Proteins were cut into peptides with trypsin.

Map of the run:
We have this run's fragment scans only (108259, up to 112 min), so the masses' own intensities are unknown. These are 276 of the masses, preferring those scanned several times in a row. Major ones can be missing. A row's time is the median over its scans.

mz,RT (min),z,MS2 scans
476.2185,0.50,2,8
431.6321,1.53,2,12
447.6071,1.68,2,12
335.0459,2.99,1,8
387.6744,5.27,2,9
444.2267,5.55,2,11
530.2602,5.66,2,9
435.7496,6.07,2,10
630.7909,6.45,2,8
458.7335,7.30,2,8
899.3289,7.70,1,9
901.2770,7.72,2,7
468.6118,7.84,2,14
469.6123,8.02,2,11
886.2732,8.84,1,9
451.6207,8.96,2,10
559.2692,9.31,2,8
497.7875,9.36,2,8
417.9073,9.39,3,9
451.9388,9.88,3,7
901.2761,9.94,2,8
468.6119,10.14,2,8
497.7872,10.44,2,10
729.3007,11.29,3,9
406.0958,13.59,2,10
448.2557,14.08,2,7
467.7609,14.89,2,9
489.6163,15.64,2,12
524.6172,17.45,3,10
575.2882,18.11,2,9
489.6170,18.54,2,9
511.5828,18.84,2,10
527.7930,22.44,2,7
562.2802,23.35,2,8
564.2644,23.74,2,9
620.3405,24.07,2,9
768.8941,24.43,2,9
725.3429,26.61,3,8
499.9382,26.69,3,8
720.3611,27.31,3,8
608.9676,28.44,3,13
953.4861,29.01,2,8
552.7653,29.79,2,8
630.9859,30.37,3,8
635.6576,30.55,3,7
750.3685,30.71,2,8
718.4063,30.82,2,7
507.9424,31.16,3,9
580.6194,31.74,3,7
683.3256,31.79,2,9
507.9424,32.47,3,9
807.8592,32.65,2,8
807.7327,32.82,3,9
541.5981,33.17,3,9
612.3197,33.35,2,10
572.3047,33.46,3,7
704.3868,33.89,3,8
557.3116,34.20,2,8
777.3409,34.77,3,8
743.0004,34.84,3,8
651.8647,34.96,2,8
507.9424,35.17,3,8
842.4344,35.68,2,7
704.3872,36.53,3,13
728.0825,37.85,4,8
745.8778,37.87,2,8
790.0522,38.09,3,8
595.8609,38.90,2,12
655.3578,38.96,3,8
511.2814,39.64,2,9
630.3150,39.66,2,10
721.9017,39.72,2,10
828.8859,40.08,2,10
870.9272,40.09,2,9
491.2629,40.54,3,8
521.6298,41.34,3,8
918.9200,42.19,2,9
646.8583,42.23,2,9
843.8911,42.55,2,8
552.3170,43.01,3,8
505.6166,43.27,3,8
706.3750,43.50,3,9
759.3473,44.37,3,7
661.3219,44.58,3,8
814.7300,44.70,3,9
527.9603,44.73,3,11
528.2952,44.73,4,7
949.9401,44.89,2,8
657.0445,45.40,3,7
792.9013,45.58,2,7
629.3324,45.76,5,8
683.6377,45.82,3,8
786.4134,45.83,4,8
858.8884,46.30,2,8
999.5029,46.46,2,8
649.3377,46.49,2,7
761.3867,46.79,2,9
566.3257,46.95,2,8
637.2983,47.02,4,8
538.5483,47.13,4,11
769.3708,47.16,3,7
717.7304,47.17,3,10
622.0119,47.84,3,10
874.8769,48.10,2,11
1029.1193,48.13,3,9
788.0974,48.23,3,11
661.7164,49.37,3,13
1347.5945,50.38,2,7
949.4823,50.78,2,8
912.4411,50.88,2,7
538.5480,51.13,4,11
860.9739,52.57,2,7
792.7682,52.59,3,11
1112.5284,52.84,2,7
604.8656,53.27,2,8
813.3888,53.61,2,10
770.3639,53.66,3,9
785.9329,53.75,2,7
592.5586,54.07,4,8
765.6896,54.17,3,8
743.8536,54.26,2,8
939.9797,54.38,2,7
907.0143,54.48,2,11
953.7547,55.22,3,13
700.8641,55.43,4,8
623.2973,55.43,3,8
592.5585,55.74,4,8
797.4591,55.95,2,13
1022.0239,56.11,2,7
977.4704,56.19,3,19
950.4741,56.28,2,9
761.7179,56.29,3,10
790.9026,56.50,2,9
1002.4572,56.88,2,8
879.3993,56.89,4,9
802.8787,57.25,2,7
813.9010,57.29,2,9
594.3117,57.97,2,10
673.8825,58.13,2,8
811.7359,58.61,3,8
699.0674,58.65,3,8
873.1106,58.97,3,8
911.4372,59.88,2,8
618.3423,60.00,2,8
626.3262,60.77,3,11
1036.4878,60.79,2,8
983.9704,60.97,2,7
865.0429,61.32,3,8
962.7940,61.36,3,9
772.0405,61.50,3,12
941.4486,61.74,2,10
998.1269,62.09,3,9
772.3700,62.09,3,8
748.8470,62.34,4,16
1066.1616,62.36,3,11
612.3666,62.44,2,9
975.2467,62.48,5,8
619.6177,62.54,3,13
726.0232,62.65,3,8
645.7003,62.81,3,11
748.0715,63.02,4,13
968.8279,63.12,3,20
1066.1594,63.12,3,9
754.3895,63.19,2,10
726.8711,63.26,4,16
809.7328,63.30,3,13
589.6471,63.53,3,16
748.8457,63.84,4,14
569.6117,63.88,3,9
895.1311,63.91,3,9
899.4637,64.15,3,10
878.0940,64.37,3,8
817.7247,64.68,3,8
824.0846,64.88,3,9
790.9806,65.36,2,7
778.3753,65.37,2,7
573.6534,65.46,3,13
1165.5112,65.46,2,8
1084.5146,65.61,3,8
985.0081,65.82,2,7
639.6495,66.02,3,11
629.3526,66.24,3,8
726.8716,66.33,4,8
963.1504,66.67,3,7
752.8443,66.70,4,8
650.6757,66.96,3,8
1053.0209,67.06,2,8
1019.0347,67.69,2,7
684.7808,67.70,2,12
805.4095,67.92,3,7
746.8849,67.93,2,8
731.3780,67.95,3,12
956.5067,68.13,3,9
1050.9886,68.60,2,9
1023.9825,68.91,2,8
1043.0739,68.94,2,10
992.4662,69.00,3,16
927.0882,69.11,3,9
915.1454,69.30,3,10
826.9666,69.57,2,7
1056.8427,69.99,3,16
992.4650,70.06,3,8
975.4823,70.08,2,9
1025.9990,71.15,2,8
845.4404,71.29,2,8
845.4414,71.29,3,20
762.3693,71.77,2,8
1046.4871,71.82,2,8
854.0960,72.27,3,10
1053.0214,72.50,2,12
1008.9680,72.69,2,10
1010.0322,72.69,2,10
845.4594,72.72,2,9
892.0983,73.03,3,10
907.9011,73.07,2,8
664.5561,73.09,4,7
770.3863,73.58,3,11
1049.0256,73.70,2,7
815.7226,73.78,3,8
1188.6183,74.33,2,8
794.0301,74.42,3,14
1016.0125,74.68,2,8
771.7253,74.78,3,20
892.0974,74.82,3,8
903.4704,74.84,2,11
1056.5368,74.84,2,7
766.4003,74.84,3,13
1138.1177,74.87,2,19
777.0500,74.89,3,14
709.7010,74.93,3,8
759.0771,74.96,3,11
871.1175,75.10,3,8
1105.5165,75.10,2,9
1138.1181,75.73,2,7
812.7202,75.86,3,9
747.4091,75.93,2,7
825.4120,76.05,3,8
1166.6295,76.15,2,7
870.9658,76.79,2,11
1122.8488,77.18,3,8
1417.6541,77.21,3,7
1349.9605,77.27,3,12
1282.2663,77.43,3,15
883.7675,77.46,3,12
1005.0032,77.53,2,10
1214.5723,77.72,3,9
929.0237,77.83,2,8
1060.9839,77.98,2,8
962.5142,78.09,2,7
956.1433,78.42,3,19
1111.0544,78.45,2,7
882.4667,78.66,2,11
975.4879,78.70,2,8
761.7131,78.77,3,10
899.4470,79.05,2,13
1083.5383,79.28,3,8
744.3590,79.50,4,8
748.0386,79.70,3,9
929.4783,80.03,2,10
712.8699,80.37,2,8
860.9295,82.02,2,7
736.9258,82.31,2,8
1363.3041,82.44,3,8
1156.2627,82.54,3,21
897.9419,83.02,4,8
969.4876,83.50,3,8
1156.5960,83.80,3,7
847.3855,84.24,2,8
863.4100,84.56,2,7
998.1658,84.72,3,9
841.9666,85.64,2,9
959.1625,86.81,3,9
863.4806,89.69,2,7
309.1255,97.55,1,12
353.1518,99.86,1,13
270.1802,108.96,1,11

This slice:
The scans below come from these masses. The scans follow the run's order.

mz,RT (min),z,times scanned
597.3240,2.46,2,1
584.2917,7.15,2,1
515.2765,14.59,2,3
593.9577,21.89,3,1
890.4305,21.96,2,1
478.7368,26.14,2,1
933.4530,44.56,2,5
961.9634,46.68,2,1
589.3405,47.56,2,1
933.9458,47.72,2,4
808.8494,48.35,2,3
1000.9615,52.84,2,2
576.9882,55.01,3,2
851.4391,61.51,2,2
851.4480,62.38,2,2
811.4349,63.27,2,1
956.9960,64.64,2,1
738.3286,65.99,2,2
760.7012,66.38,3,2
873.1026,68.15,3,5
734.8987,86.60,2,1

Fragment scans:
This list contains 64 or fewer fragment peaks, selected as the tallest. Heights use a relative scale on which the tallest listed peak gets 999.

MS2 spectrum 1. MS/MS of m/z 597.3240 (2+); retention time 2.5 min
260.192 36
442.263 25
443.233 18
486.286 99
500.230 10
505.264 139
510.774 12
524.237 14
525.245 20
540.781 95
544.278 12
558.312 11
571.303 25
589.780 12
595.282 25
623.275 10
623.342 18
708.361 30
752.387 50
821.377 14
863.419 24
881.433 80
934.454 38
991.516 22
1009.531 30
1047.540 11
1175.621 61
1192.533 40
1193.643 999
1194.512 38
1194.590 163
Top hit: IAKEEHPELK
P(correct): 0.99
Fragment assignments: {"260.192": "y2+", "442.263": "b4+", "486.286": "y4+", "505.264": "y8++", "540.781": "y9++", "571.303": "b5+", "623.342": "y5+", "708.361": "b6+", "752.387": "y6+", "863.419": "y7-H2O+", "881.433": "y7+", "934.454": "b8+", "991.516": "y8-H2O+", "1009.531": "y8+", "1047.540": "b9+", "1193.643": "prec+"}

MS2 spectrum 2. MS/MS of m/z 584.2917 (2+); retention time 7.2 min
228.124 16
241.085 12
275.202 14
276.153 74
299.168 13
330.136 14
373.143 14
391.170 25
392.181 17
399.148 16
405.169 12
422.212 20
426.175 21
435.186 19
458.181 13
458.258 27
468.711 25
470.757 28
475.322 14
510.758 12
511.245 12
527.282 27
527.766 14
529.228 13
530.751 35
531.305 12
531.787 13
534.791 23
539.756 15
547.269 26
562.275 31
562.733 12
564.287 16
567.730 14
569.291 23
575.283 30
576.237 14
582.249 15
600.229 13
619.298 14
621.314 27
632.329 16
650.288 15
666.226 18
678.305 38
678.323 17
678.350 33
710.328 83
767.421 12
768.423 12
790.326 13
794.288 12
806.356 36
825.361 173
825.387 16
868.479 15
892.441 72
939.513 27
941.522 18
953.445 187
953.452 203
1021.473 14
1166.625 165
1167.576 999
Top hit: SIKEYGVDEK
P(correct): 0.60
Fragment assignments: {"276.153": "y2+", "458.258": "b4+", "511.245": "b9++", "531.787": "y9-H2O++", "547.269": "y5+", "575.283": "prec-H2O++", "621.314": "b5+", "678.350": "b6+", "710.328": "y6+", "892.441": "b8+", "1021.473": "b9+", "1167.576": "prec+"}

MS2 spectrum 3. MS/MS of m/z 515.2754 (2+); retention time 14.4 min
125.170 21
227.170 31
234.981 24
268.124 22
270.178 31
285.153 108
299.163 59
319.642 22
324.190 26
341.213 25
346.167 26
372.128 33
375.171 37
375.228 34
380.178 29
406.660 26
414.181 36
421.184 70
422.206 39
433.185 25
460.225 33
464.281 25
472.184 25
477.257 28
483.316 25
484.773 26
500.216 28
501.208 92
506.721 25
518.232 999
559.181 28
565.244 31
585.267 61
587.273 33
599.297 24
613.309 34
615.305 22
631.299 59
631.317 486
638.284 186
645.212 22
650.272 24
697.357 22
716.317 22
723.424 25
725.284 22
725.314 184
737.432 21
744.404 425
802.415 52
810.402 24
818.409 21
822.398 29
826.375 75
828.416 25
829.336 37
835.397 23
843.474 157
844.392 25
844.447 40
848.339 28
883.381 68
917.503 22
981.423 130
Top hit: GQVIIPC[+57.0215]NK with an M+1 precursor
P(correct): 0.98
Fragment assignments: {"268.124": "b3-NH3+", "285.153": "b3+", "421.184": "y3+", "501.208": "y4-NH3+", "518.232": "y4+", "631.317": "y5+", "744.404": "y6+", "843.474": "y7+"}

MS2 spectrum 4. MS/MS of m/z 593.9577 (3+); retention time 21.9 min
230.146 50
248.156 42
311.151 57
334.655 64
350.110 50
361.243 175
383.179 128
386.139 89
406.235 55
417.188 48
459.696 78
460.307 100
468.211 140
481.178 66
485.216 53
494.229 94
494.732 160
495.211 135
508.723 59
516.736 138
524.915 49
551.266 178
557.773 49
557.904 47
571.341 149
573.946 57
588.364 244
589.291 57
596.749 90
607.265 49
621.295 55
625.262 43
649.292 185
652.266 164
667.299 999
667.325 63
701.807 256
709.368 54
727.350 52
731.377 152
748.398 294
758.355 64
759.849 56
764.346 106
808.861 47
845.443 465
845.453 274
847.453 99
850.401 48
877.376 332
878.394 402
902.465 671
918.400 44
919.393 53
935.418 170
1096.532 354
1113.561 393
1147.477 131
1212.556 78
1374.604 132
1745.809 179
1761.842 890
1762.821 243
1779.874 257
Top hit: ATHELDPNGPC[+57.0215]QVITK
P(correct): 0.99
Fragment assignments: {"230.146": "y2-H2O+", "248.156": "y2+", "361.243": "y3+", "459.696": "b9-NH3++", "460.307": "y4+", "468.211": "b9++", "485.216": "internal PC[+57.0215]QV", "495.211": "internal HELD", "516.736": "b10++", "571.341": "y5-NH3+", "588.364": "y5+", "596.749": "b11++", "649.292": "b6-H2O+", "652.266": "b12-NH3++", "667.299": "b6+", "701.807": "b13-NH3++", "727.350": "y13-NH3++", "731.377": "y6-NH3+", "748.398": "y6+", "758.355": "b14-NH3++", "764.346": "b7+", "808.861": "b15-NH3++", "845.453": "y7+", "850.401": "a8+", "878.394": "b8+", "902.465": "y8+", "918.400": "b9-NH3+", "935.418": "b9+", "1096.532": "y10-NH3+", "1113.561": "y10+"}

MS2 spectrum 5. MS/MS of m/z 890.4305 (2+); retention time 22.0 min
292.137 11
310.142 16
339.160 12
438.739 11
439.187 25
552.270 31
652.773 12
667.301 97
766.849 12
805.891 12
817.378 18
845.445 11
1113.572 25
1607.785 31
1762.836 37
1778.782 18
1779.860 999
The same neutral mass as scan 4, in a different charge state and at about the same time. Shared peaks include that scan's b6+, y7+ and y10+.
Top hit: ATHELDPNGPC[+57.0215]QVITK
P(correct): 0.90
Fragment assignments: {"292.137": "b3-H2O+", "310.142": "b3+", "439.187": "b4+", "552.270": "b5+", "667.301": "b6+", "766.849": "b14++", "817.378": "b15++", "845.445": "y7+", "1113.572": "y10+", "1607.785": "y14+", "1779.860": "prec+"}

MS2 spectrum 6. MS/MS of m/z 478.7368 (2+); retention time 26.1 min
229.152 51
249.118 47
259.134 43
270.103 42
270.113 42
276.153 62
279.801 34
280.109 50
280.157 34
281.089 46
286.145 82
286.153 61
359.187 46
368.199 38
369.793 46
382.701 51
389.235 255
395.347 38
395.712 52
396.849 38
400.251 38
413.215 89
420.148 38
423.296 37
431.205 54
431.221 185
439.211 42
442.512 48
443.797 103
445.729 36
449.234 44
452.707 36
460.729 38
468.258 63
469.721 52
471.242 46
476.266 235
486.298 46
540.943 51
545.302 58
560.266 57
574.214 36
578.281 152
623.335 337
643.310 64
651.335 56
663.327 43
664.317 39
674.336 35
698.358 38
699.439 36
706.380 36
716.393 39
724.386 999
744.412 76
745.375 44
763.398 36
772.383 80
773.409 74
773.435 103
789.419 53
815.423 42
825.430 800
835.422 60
Top hit: MTTFSLEK
P(correct): 0.98
Fragment assignments: {"276.153": "y2+", "389.235": "y3+", "413.215": "y7++", "449.234": "internal TFSL", "476.266": "y4+", "623.335": "y5+", "706.380": "y6-H2O+", "724.386": "y6+", "825.430": "y7+"}

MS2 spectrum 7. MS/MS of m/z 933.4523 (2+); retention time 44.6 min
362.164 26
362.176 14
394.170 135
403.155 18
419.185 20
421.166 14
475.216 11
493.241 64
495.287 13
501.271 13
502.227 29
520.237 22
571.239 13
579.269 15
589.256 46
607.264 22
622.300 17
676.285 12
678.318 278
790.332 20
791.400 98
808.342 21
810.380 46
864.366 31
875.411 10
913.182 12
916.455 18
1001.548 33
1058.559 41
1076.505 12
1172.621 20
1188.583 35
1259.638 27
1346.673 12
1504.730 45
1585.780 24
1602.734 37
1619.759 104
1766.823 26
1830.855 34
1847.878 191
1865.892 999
Top hit: VFDGTSSNGPLLGQVC[+57.0215]SK
P(correct): 0.99
Fragment assignments: {"362.164": "b3+", "394.170": "y3+", "419.185": "b4+", "421.166": "internal FDGT", "493.241": "y4+", "501.271": "y9++", "502.227": "b5-H2O+", "520.237": "b5+", "589.256": "b6-H2O+", "607.264": "b6+", "676.285": "b7-H2O+", "678.318": "y6+", "790.332": "b8-H2O+", "791.400": "y7+", "808.342": "b8+", "810.380": "y16++", "875.411": "y17-NH3++", "1001.548": "y9+", "1058.559": "y10+", "1172.621": "y11+", "1188.583": "b12+", "1259.638": "y12+", "1346.673": "y13+", "1504.730": "y15+", "1602.734": "y16-NH3+", "1619.759": "y16+", "1766.823": "y17+", "1865.892": "prec+"}

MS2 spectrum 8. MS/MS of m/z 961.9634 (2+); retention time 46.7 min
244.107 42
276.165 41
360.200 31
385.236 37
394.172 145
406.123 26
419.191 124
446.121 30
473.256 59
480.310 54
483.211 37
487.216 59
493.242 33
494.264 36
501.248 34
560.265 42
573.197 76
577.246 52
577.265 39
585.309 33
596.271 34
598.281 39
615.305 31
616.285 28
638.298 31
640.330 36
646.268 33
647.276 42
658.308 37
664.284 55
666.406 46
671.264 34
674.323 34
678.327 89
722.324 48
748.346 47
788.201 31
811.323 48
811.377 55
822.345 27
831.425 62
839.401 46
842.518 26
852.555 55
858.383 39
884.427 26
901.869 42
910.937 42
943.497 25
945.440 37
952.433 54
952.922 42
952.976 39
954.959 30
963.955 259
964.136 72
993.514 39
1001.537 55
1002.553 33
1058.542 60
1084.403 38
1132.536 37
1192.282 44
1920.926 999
Top hit: [+57.0215]-VFDGTSSNGPLLGQVC[+57.0215]SK
P(correct): 0.40
Fragment assignments: {"394.172": "y3+", "419.191": "b3+", "493.242": "y4+", "577.265": "b5+", "664.284": "b6+", "678.327": "y6+", "952.976": "prec-H2O++", "1001.537": "y9+", "1132.536": "b11+"}

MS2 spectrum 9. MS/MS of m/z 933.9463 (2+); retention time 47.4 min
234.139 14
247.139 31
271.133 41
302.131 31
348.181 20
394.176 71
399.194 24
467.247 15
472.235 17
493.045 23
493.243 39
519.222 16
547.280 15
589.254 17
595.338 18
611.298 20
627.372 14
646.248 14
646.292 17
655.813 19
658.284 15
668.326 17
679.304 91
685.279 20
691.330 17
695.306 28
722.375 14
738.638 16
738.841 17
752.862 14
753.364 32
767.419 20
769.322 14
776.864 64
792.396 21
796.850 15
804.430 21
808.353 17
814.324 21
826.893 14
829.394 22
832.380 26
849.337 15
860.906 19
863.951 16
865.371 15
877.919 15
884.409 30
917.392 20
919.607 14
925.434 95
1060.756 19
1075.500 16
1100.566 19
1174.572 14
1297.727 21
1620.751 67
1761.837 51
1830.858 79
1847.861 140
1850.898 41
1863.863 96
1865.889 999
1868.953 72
Compared with scan 7, the neutral mass is about 0.99 Da heavier. Shared peaks include that scan's b8+, y3+ and y4+. Moved by the same mass: scan 7's y6+ to 679.304, y7+ to 792.396, y16+ to 1620.751.
Top hit: VFDGTSSNGPLLGQ[+0.9840]VC[+57.0215]SK
P(correct): 0.95
Fragment assignments: {"394.176": "y3+", "493.243": "y4+", "589.254": "b6-H2O+", "679.304": "y6+", "753.364": "y15++", "792.396": "y7+", "808.353": "b8+", "865.371": "b9+", "884.409": "y17++", "925.434": "prec-NH3++", "1075.500": "b11+", "1620.751": "y16+"}

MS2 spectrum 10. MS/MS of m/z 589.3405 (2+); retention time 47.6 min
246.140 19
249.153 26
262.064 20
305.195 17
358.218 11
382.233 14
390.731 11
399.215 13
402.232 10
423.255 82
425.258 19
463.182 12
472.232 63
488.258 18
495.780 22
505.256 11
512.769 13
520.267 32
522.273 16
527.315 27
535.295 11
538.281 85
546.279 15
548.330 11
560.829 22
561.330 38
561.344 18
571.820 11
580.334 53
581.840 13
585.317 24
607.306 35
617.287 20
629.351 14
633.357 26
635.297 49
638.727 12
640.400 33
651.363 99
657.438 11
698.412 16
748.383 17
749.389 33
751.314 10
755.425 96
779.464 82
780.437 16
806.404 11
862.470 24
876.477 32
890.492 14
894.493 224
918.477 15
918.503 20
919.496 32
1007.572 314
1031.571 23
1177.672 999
Top hit: GVIEKLDYLK
P(correct): 0.95
Fragment assignments: {"399.215": "b4+", "423.255": "y3+", "520.267": "y4-H2O+", "527.315": "b5+", "538.281": "y4+", "560.829": "y9++", "580.334": "prec-H2O++", "633.357": "y5-H2O+", "640.400": "b6+", "651.363": "y5+", "755.425": "b7+", "779.464": "y6+", "890.492": "y7-H2O+", "918.503": "b8+", "1031.571": "b9+", "1177.672": "prec+"}

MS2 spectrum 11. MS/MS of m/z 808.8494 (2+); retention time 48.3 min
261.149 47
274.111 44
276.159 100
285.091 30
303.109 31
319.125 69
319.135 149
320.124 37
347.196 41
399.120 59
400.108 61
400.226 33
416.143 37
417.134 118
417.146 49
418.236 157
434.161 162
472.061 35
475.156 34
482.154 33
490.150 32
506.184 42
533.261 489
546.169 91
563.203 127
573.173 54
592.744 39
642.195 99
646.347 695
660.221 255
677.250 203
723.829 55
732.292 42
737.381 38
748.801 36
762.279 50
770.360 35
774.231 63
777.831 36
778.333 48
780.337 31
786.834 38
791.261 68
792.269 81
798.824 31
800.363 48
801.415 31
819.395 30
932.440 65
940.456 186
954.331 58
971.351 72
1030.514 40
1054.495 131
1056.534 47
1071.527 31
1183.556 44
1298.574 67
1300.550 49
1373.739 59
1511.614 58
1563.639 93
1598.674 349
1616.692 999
Top hit: NGFDENMYLDAATR
P(correct): 0.99
Fragment assignments: {"319.135": "b3+", "320.124": "internal GFD", "347.196": "y3+", "400.226": "y4-H2O+", "417.146": "b4-NH3+", "418.236": "y4+", "434.161": "b4+", "506.184": "internal FDEN", "533.261": "y5+", "546.169": "b5-NH3+", "563.203": "b5+", "646.347": "y6+", "660.221": "b6-NH3+", "677.250": "b6+", "791.261": "b7-NH3+", "940.456": "y8+", "954.331": "b8-NH3+", "971.351": "b8+", "1054.495": "y9+", "1183.556": "y10+", "1298.574": "y11+", "1616.692": "prec+"}

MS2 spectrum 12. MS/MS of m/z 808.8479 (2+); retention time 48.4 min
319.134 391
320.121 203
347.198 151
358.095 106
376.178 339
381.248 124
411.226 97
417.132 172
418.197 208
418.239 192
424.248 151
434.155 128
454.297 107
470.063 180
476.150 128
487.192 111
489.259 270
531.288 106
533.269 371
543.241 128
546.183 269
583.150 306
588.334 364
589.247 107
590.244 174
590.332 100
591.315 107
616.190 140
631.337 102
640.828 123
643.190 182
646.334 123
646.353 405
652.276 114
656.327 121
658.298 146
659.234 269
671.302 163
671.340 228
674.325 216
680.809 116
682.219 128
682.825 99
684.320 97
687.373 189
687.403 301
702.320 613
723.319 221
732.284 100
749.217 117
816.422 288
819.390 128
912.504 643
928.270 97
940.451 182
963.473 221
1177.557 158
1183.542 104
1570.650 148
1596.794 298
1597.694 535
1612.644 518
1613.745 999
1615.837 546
The same precursor as scan 11 and at about the same time. Shared peaks include scan 11's b3+, y3+, y4+, y5+, y6+, y8+ and y10+.
Top hit: NGFDENMYLDAATR
P(correct): 0.99
Fragment assignments: {"319.134": "b3+", "347.198": "y3+", "418.239": "y4+", "533.269": "y5+", "546.183": "b5-NH3+", "646.353": "y6+", "659.234": "b6-H2O+", "723.319": "y12++", "940.451": "y8+", "1183.542": "y10+"}

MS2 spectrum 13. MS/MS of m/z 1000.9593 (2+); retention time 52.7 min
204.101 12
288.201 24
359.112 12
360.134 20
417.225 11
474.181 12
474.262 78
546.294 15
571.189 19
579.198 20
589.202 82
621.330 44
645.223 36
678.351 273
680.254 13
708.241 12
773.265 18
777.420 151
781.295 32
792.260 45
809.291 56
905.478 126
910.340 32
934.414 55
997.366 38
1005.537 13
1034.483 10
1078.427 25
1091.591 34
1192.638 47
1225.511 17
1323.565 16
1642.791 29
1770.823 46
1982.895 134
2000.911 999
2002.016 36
Top hit: TEENDGYTSVQVGFGEIR
P(correct): 0.99
Fragment assignments: {"288.201": "y2+", "360.134": "b3+", "474.181": "b4+", "474.262": "y4+", "546.294": "y10++", "571.189": "b5-H2O+", "589.202": "b5+", "621.330": "y5+", "678.351": "y6+", "777.420": "y7+", "781.295": "a7+", "792.260": "b7-NH3+", "809.291": "b7+", "905.478": "y8+", "910.340": "b8+", "997.366": "b9+", "1078.427": "b10-H2O+", "1091.591": "y10+", "1192.638": "y11+", "1323.565": "b12+", "1770.823": "y16+", "2000.911": "prec+"}

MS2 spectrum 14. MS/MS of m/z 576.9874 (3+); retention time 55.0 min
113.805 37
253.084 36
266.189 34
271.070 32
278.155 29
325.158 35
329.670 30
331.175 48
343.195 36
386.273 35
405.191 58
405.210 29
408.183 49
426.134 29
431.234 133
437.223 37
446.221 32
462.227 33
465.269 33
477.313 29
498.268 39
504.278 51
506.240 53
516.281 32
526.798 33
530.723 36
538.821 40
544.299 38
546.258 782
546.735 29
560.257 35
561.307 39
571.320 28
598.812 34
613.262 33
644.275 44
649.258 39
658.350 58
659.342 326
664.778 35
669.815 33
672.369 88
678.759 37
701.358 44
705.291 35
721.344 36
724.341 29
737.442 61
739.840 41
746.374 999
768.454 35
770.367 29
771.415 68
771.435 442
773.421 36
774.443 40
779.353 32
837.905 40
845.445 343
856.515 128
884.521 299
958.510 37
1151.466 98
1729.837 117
Top hit: VKEFGPLIVSIDAQGR
P(correct): 0.99
Fragment assignments: {"405.210": "internal KEF", "431.234": "y4+", "504.278": "b4+", "546.258": "y5+", "561.307": "b5+", "571.320": "prec-NH3+++", "658.350": "b6+", "659.342": "y6+", "746.374": "y7+", "771.435": "b7+", "845.445": "y8+", "884.521": "b8+"}

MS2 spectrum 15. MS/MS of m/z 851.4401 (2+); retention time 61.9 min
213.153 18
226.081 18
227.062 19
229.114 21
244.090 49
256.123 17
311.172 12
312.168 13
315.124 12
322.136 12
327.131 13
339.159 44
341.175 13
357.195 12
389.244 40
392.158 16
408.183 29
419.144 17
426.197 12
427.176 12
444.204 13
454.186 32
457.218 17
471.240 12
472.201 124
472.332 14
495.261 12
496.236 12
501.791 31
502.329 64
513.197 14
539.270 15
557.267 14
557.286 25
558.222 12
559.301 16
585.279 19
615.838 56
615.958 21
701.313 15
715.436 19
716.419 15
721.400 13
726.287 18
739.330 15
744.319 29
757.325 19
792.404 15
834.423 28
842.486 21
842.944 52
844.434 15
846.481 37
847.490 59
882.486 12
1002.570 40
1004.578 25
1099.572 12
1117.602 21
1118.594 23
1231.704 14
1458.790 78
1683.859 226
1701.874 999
Top hit: ENLDIDGVMNVLNKK
P(correct): 0.99
Fragment assignments: {"226.081": "b2-H2O+", "227.062": "b2-NH3+", "244.090": "b2+", "339.159": "b3-H2O+", "389.244": "y3+", "444.204": "a4+", "454.186": "b4-H2O+", "472.201": "b4+", "501.791": "y9++", "502.329": "y4+", "557.286": "a5+", "559.301": "y10++", "585.279": "b5+", "615.838": "y11++", "715.436": "y6+", "721.400": "y13-NH3++", "739.330": "b7-H2O+", "757.325": "b7+", "842.944": "prec-NH3++", "846.481": "y7+", "1002.570": "y9+", "1099.572": "y10-H2O+", "1117.602": "y10+", "1458.790": "y13+", "1701.874": "prec+"}

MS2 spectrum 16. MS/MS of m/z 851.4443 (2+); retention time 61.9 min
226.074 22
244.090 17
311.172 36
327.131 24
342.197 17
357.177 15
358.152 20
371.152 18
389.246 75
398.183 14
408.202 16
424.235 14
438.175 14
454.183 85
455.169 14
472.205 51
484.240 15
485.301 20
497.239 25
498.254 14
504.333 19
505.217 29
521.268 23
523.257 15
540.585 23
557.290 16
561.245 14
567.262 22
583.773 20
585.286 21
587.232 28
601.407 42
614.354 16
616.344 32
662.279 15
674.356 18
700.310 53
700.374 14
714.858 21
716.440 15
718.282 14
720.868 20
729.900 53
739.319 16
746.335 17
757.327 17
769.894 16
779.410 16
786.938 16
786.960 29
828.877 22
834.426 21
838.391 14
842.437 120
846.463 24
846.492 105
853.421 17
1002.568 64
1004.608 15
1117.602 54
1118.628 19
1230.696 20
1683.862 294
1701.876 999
The same precursor as scan 15 and at about the same time. The peaks in common include scan 15's b2+, b4+, b5+, b7+, y3+, y7+, y9+ and y10+.
Top hit: ENLDIDGVMNVLNKK
P(correct): 0.99
Fragment assignments: {"244.090": "b2+", "357.177": "b3+", "389.246": "y3+", "455.169": "b4-NH3+", "472.205": "b4+", "485.301": "y4-NH3+", "557.290": "a5+", "585.286": "b5+", "601.407": "y5+", "700.310": "b6+", "729.900": "y13++", "739.319": "b7-H2O+", "757.327": "b7+", "769.894": "b14-NH3++", "786.938": "y14++", "838.391": "b8-H2O+", "842.437": "prec-H2O++", "846.492": "y7+", "1002.568": "y9+", "1117.602": "y10+", "1230.696": "y11+", "1701.876": "prec+"}

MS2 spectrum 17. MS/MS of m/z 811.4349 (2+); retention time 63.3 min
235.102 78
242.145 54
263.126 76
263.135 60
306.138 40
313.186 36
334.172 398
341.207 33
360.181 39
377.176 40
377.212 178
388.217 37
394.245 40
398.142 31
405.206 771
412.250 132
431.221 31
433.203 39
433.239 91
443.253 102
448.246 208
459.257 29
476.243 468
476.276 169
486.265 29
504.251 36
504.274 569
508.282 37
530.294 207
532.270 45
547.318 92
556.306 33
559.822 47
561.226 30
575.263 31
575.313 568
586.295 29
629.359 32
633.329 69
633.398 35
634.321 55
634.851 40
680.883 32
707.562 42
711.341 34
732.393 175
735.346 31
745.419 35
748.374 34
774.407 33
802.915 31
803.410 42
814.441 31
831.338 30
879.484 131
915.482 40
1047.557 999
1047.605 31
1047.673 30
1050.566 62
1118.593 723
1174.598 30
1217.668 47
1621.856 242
Top hit: VYAAVAPAFVGQFGPK
P(correct): 0.99
Fragment assignments: {"263.135": "b2+", "313.186": "internal AAVA", "334.172": "b3+", "377.212": "a4+", "405.206": "b4+", "431.221": "y4-NH3+", "448.246": "y4+", "486.265": "b5-H2O+", "504.274": "b5+", "547.318": "a6+", "575.313": "b6+", "633.329": "y6+", "732.393": "y7+", "802.915": "prec-NH3++", "803.410": "prec-NH3++ isotope", "879.484": "y8+", "1047.557": "y10+", "1118.593": "y11+", "1174.598": "b12+", "1217.668": "y12+", "1621.856": "prec+"}

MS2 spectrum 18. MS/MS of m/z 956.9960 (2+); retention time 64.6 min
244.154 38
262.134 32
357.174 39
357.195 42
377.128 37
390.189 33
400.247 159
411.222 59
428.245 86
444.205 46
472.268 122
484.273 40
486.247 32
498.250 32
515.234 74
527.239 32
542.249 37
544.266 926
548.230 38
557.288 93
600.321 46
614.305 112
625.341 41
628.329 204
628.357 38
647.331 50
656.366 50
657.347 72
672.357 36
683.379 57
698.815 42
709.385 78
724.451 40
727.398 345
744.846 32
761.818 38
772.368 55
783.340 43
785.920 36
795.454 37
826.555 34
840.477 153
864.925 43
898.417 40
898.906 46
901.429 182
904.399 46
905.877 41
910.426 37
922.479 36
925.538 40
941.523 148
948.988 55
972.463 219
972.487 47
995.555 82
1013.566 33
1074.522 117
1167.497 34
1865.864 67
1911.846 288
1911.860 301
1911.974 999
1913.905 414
Top hit: ALSGVEAVLTAEDIPGENK
P(correct): 0.99
Fragment assignments: {"357.174": "internal GVEA", "390.189": "y3+", "428.245": "b5+", "527.239": "y5-NH3+", "544.266": "y5+", "557.288": "b6+", "628.329": "b7+", "657.347": "y6+", "709.385": "b8-H2O+", "727.398": "b8+", "772.368": "y7+", "840.477": "b9+", "864.925": "y17++", "901.429": "y8+", "941.523": "b10+", "972.463": "y9+"}

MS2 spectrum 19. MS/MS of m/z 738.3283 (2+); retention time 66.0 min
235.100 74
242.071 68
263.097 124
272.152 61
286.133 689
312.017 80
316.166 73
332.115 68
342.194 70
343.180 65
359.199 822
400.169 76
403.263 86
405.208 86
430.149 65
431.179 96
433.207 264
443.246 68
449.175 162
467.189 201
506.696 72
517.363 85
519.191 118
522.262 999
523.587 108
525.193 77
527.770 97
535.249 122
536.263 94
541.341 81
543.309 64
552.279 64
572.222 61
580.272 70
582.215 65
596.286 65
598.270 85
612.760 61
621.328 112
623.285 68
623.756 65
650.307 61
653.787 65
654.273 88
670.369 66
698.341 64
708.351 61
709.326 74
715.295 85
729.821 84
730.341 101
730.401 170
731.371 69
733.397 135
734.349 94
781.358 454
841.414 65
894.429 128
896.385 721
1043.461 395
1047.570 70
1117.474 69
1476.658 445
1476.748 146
Top hit: GIDFFDC[+57.0215]VYPSR
P(correct): 0.99
Fragment assignments: {"286.133": "b3+", "359.199": "y3+", "405.208": "a4+", "433.207": "b4+", "522.262": "y4+", "525.193": "internal DFFD", "552.279": "a5+", "580.272": "b5+", "621.328": "y5+", "729.821": "prec-NH3++", "781.358": "y6+", "896.385": "y7+", "1043.461": "y8+"}

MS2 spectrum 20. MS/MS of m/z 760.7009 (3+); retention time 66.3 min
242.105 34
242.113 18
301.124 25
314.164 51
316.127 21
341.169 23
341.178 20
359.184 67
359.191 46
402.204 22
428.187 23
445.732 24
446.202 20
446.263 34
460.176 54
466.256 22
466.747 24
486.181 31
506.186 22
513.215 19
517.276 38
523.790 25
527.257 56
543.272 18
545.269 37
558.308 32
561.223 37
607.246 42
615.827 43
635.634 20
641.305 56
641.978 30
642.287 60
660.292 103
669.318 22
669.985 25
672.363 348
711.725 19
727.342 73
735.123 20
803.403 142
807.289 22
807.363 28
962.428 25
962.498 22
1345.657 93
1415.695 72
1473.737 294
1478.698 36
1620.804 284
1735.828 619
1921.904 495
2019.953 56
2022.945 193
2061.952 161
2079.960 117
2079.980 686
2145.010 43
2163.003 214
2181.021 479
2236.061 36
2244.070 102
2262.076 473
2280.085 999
Top hit: VTGTWDFGADDALKMPEGTLR
P(correct): 0.99
Fragment assignments: {"341.178": "b4-H2O+", "359.191": "b4+", "402.204": "y7++", "446.202": "internal TGTW", "466.256": "y8++", "517.276": "a5+", "527.257": "b5-H2O+", "545.269": "b5+", "558.308": "y10++", "615.827": "y11++", "642.287": "b6-H2O+", "660.292": "b6+", "672.363": "y6+", "803.403": "y7+", "807.363": "b7+", "1345.657": "y12+", "1473.737": "y14+", "1620.804": "y15+", "1735.828": "y16+", "1921.904": "y17+", "2022.945": "y18+", "2061.952": "y19-H2O+", "2079.980": "y19+", "2163.003": "y20-H2O+", "2181.021": "y20+", "2280.085": "prec+"}

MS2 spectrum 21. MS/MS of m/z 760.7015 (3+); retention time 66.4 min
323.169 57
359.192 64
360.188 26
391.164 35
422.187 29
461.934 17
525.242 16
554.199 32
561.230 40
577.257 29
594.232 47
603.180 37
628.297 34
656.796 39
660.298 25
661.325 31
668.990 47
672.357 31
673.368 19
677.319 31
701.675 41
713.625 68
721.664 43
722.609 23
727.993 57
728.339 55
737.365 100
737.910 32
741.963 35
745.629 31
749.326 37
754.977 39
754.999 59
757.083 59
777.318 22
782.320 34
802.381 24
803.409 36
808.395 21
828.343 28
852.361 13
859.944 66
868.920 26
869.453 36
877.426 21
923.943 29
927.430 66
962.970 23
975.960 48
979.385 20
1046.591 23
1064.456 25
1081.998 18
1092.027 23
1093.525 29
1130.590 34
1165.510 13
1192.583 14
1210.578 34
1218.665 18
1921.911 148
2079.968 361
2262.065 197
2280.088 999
Same precursor as scan 20 and at about the same time. Recurring here: that scan's b4+, b6+, y6+, y7+, y17+ and y19+.
Top hit: VTGTWDFGADDALKMPEGTLR
P(correct): 0.90
Fragment assignments: {"359.192": "b4+", "660.298": "b6+", "672.357": "y6+", "737.365": "y14++", "802.381": "y15-NH3++", "803.409": "y7+", "1081.998": "y20-H2O++", "1921.911": "y17+", "2079.968": "y19+", "2280.088": "prec+"}

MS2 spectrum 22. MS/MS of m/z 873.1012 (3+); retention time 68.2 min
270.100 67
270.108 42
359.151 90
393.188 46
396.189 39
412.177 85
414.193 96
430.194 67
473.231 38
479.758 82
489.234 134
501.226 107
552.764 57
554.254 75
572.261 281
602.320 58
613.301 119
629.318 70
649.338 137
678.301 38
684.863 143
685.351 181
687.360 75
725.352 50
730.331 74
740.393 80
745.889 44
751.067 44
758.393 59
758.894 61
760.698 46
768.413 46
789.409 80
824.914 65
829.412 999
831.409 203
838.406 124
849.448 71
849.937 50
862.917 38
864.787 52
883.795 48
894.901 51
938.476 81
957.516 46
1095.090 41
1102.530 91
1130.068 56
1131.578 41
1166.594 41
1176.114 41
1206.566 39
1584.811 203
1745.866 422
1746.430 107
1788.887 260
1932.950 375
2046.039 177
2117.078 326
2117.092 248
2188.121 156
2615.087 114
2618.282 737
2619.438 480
Top hit: KAAD[+14.0157]ASAAIGEGLQAFC[+57.0215]IPGSVADQR
P(correct): 0.30
Alternative assignments: K[+14.0157]AADASAAIGEGLQAFC[+57.0215]IPGSVADQR, probability 0.05
Too few site-determining ions to place the modification firmly.
Fragment assignments (best match): {"489.234": "y4+", "629.318": "b7+", "649.338": "b14++", "684.863": "b15++", "758.393": "b16++", "758.894": "b16++ isotope", "829.412": "y8+", "838.406": "b17++", "1102.530": "y10+", "1788.887": "b18+"}

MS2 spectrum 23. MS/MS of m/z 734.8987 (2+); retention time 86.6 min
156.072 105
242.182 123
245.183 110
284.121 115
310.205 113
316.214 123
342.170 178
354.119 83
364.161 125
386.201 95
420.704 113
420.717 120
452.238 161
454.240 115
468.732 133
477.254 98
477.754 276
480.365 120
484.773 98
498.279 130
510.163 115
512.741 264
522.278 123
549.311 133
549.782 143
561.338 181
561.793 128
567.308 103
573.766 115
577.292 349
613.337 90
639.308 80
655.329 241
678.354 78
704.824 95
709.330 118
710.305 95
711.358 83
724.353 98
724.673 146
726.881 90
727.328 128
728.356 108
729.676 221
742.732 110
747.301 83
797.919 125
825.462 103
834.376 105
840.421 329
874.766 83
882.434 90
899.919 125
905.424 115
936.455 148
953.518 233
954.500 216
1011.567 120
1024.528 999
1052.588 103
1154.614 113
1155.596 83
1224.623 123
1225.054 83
Top hit: AVDNVNNIIAEAII
P(correct): 0.75
Fragment assignments: {"245.183": "y2+", "709.330": "b7-H2O+", "710.305": "b7-NH3+", "727.328": "b7+", "840.421": "b8+", "953.518": "b9+", "1024.528": "b10+", "1052.588": "y10-NH3+", "1224.623": "b12+"}

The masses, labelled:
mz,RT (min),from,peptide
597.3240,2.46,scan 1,IAKEEHPELK
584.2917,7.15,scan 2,SIKEYGVDEK (uncertain)
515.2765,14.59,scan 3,GQVIIPC[+57.0215]NK with an M+1 precursor
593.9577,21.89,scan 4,ATHELDPNGPC[+57.0215]QVITK
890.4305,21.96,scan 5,ATHELDPNGPC[+57.0215]QVITK
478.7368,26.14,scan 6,MTTFSLEK
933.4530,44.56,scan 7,VFDGTSSNGPLLGQVC[+57.0215]SK
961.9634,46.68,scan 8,[+57.0215]-VFDGTSSNGPLLGQVC[+57.0215]SK (only a guess)
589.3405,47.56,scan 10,GVIEKLDYLK
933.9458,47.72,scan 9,VFDGTSSNGPLLGQ[+0.9840]VC[+57.0215]SK
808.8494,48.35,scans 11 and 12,NGFDENMYLDAATR
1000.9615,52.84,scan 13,TEENDGYTSVQVGFGEIR
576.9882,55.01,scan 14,VKEFGPLIVSIDAQGR
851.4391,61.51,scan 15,ENLDIDGVMNVLNKK
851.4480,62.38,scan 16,ENLDIDGVMNVLNKK
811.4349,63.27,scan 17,VYAAVAPAFVGQFGPK
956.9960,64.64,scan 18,ALSGVEAVLTAEDIPGENK
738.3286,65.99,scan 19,GIDFFDC[+57.0215]VYPSR
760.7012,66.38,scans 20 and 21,VTGTWDFGADDALKMPEGTLR
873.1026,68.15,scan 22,KAAD[+14.0157]ASAAIGEGLQAFC[+57.0215]IPGSVADQR (only a guess)
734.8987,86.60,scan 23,AVDNVNNIIAEAII (uncertain)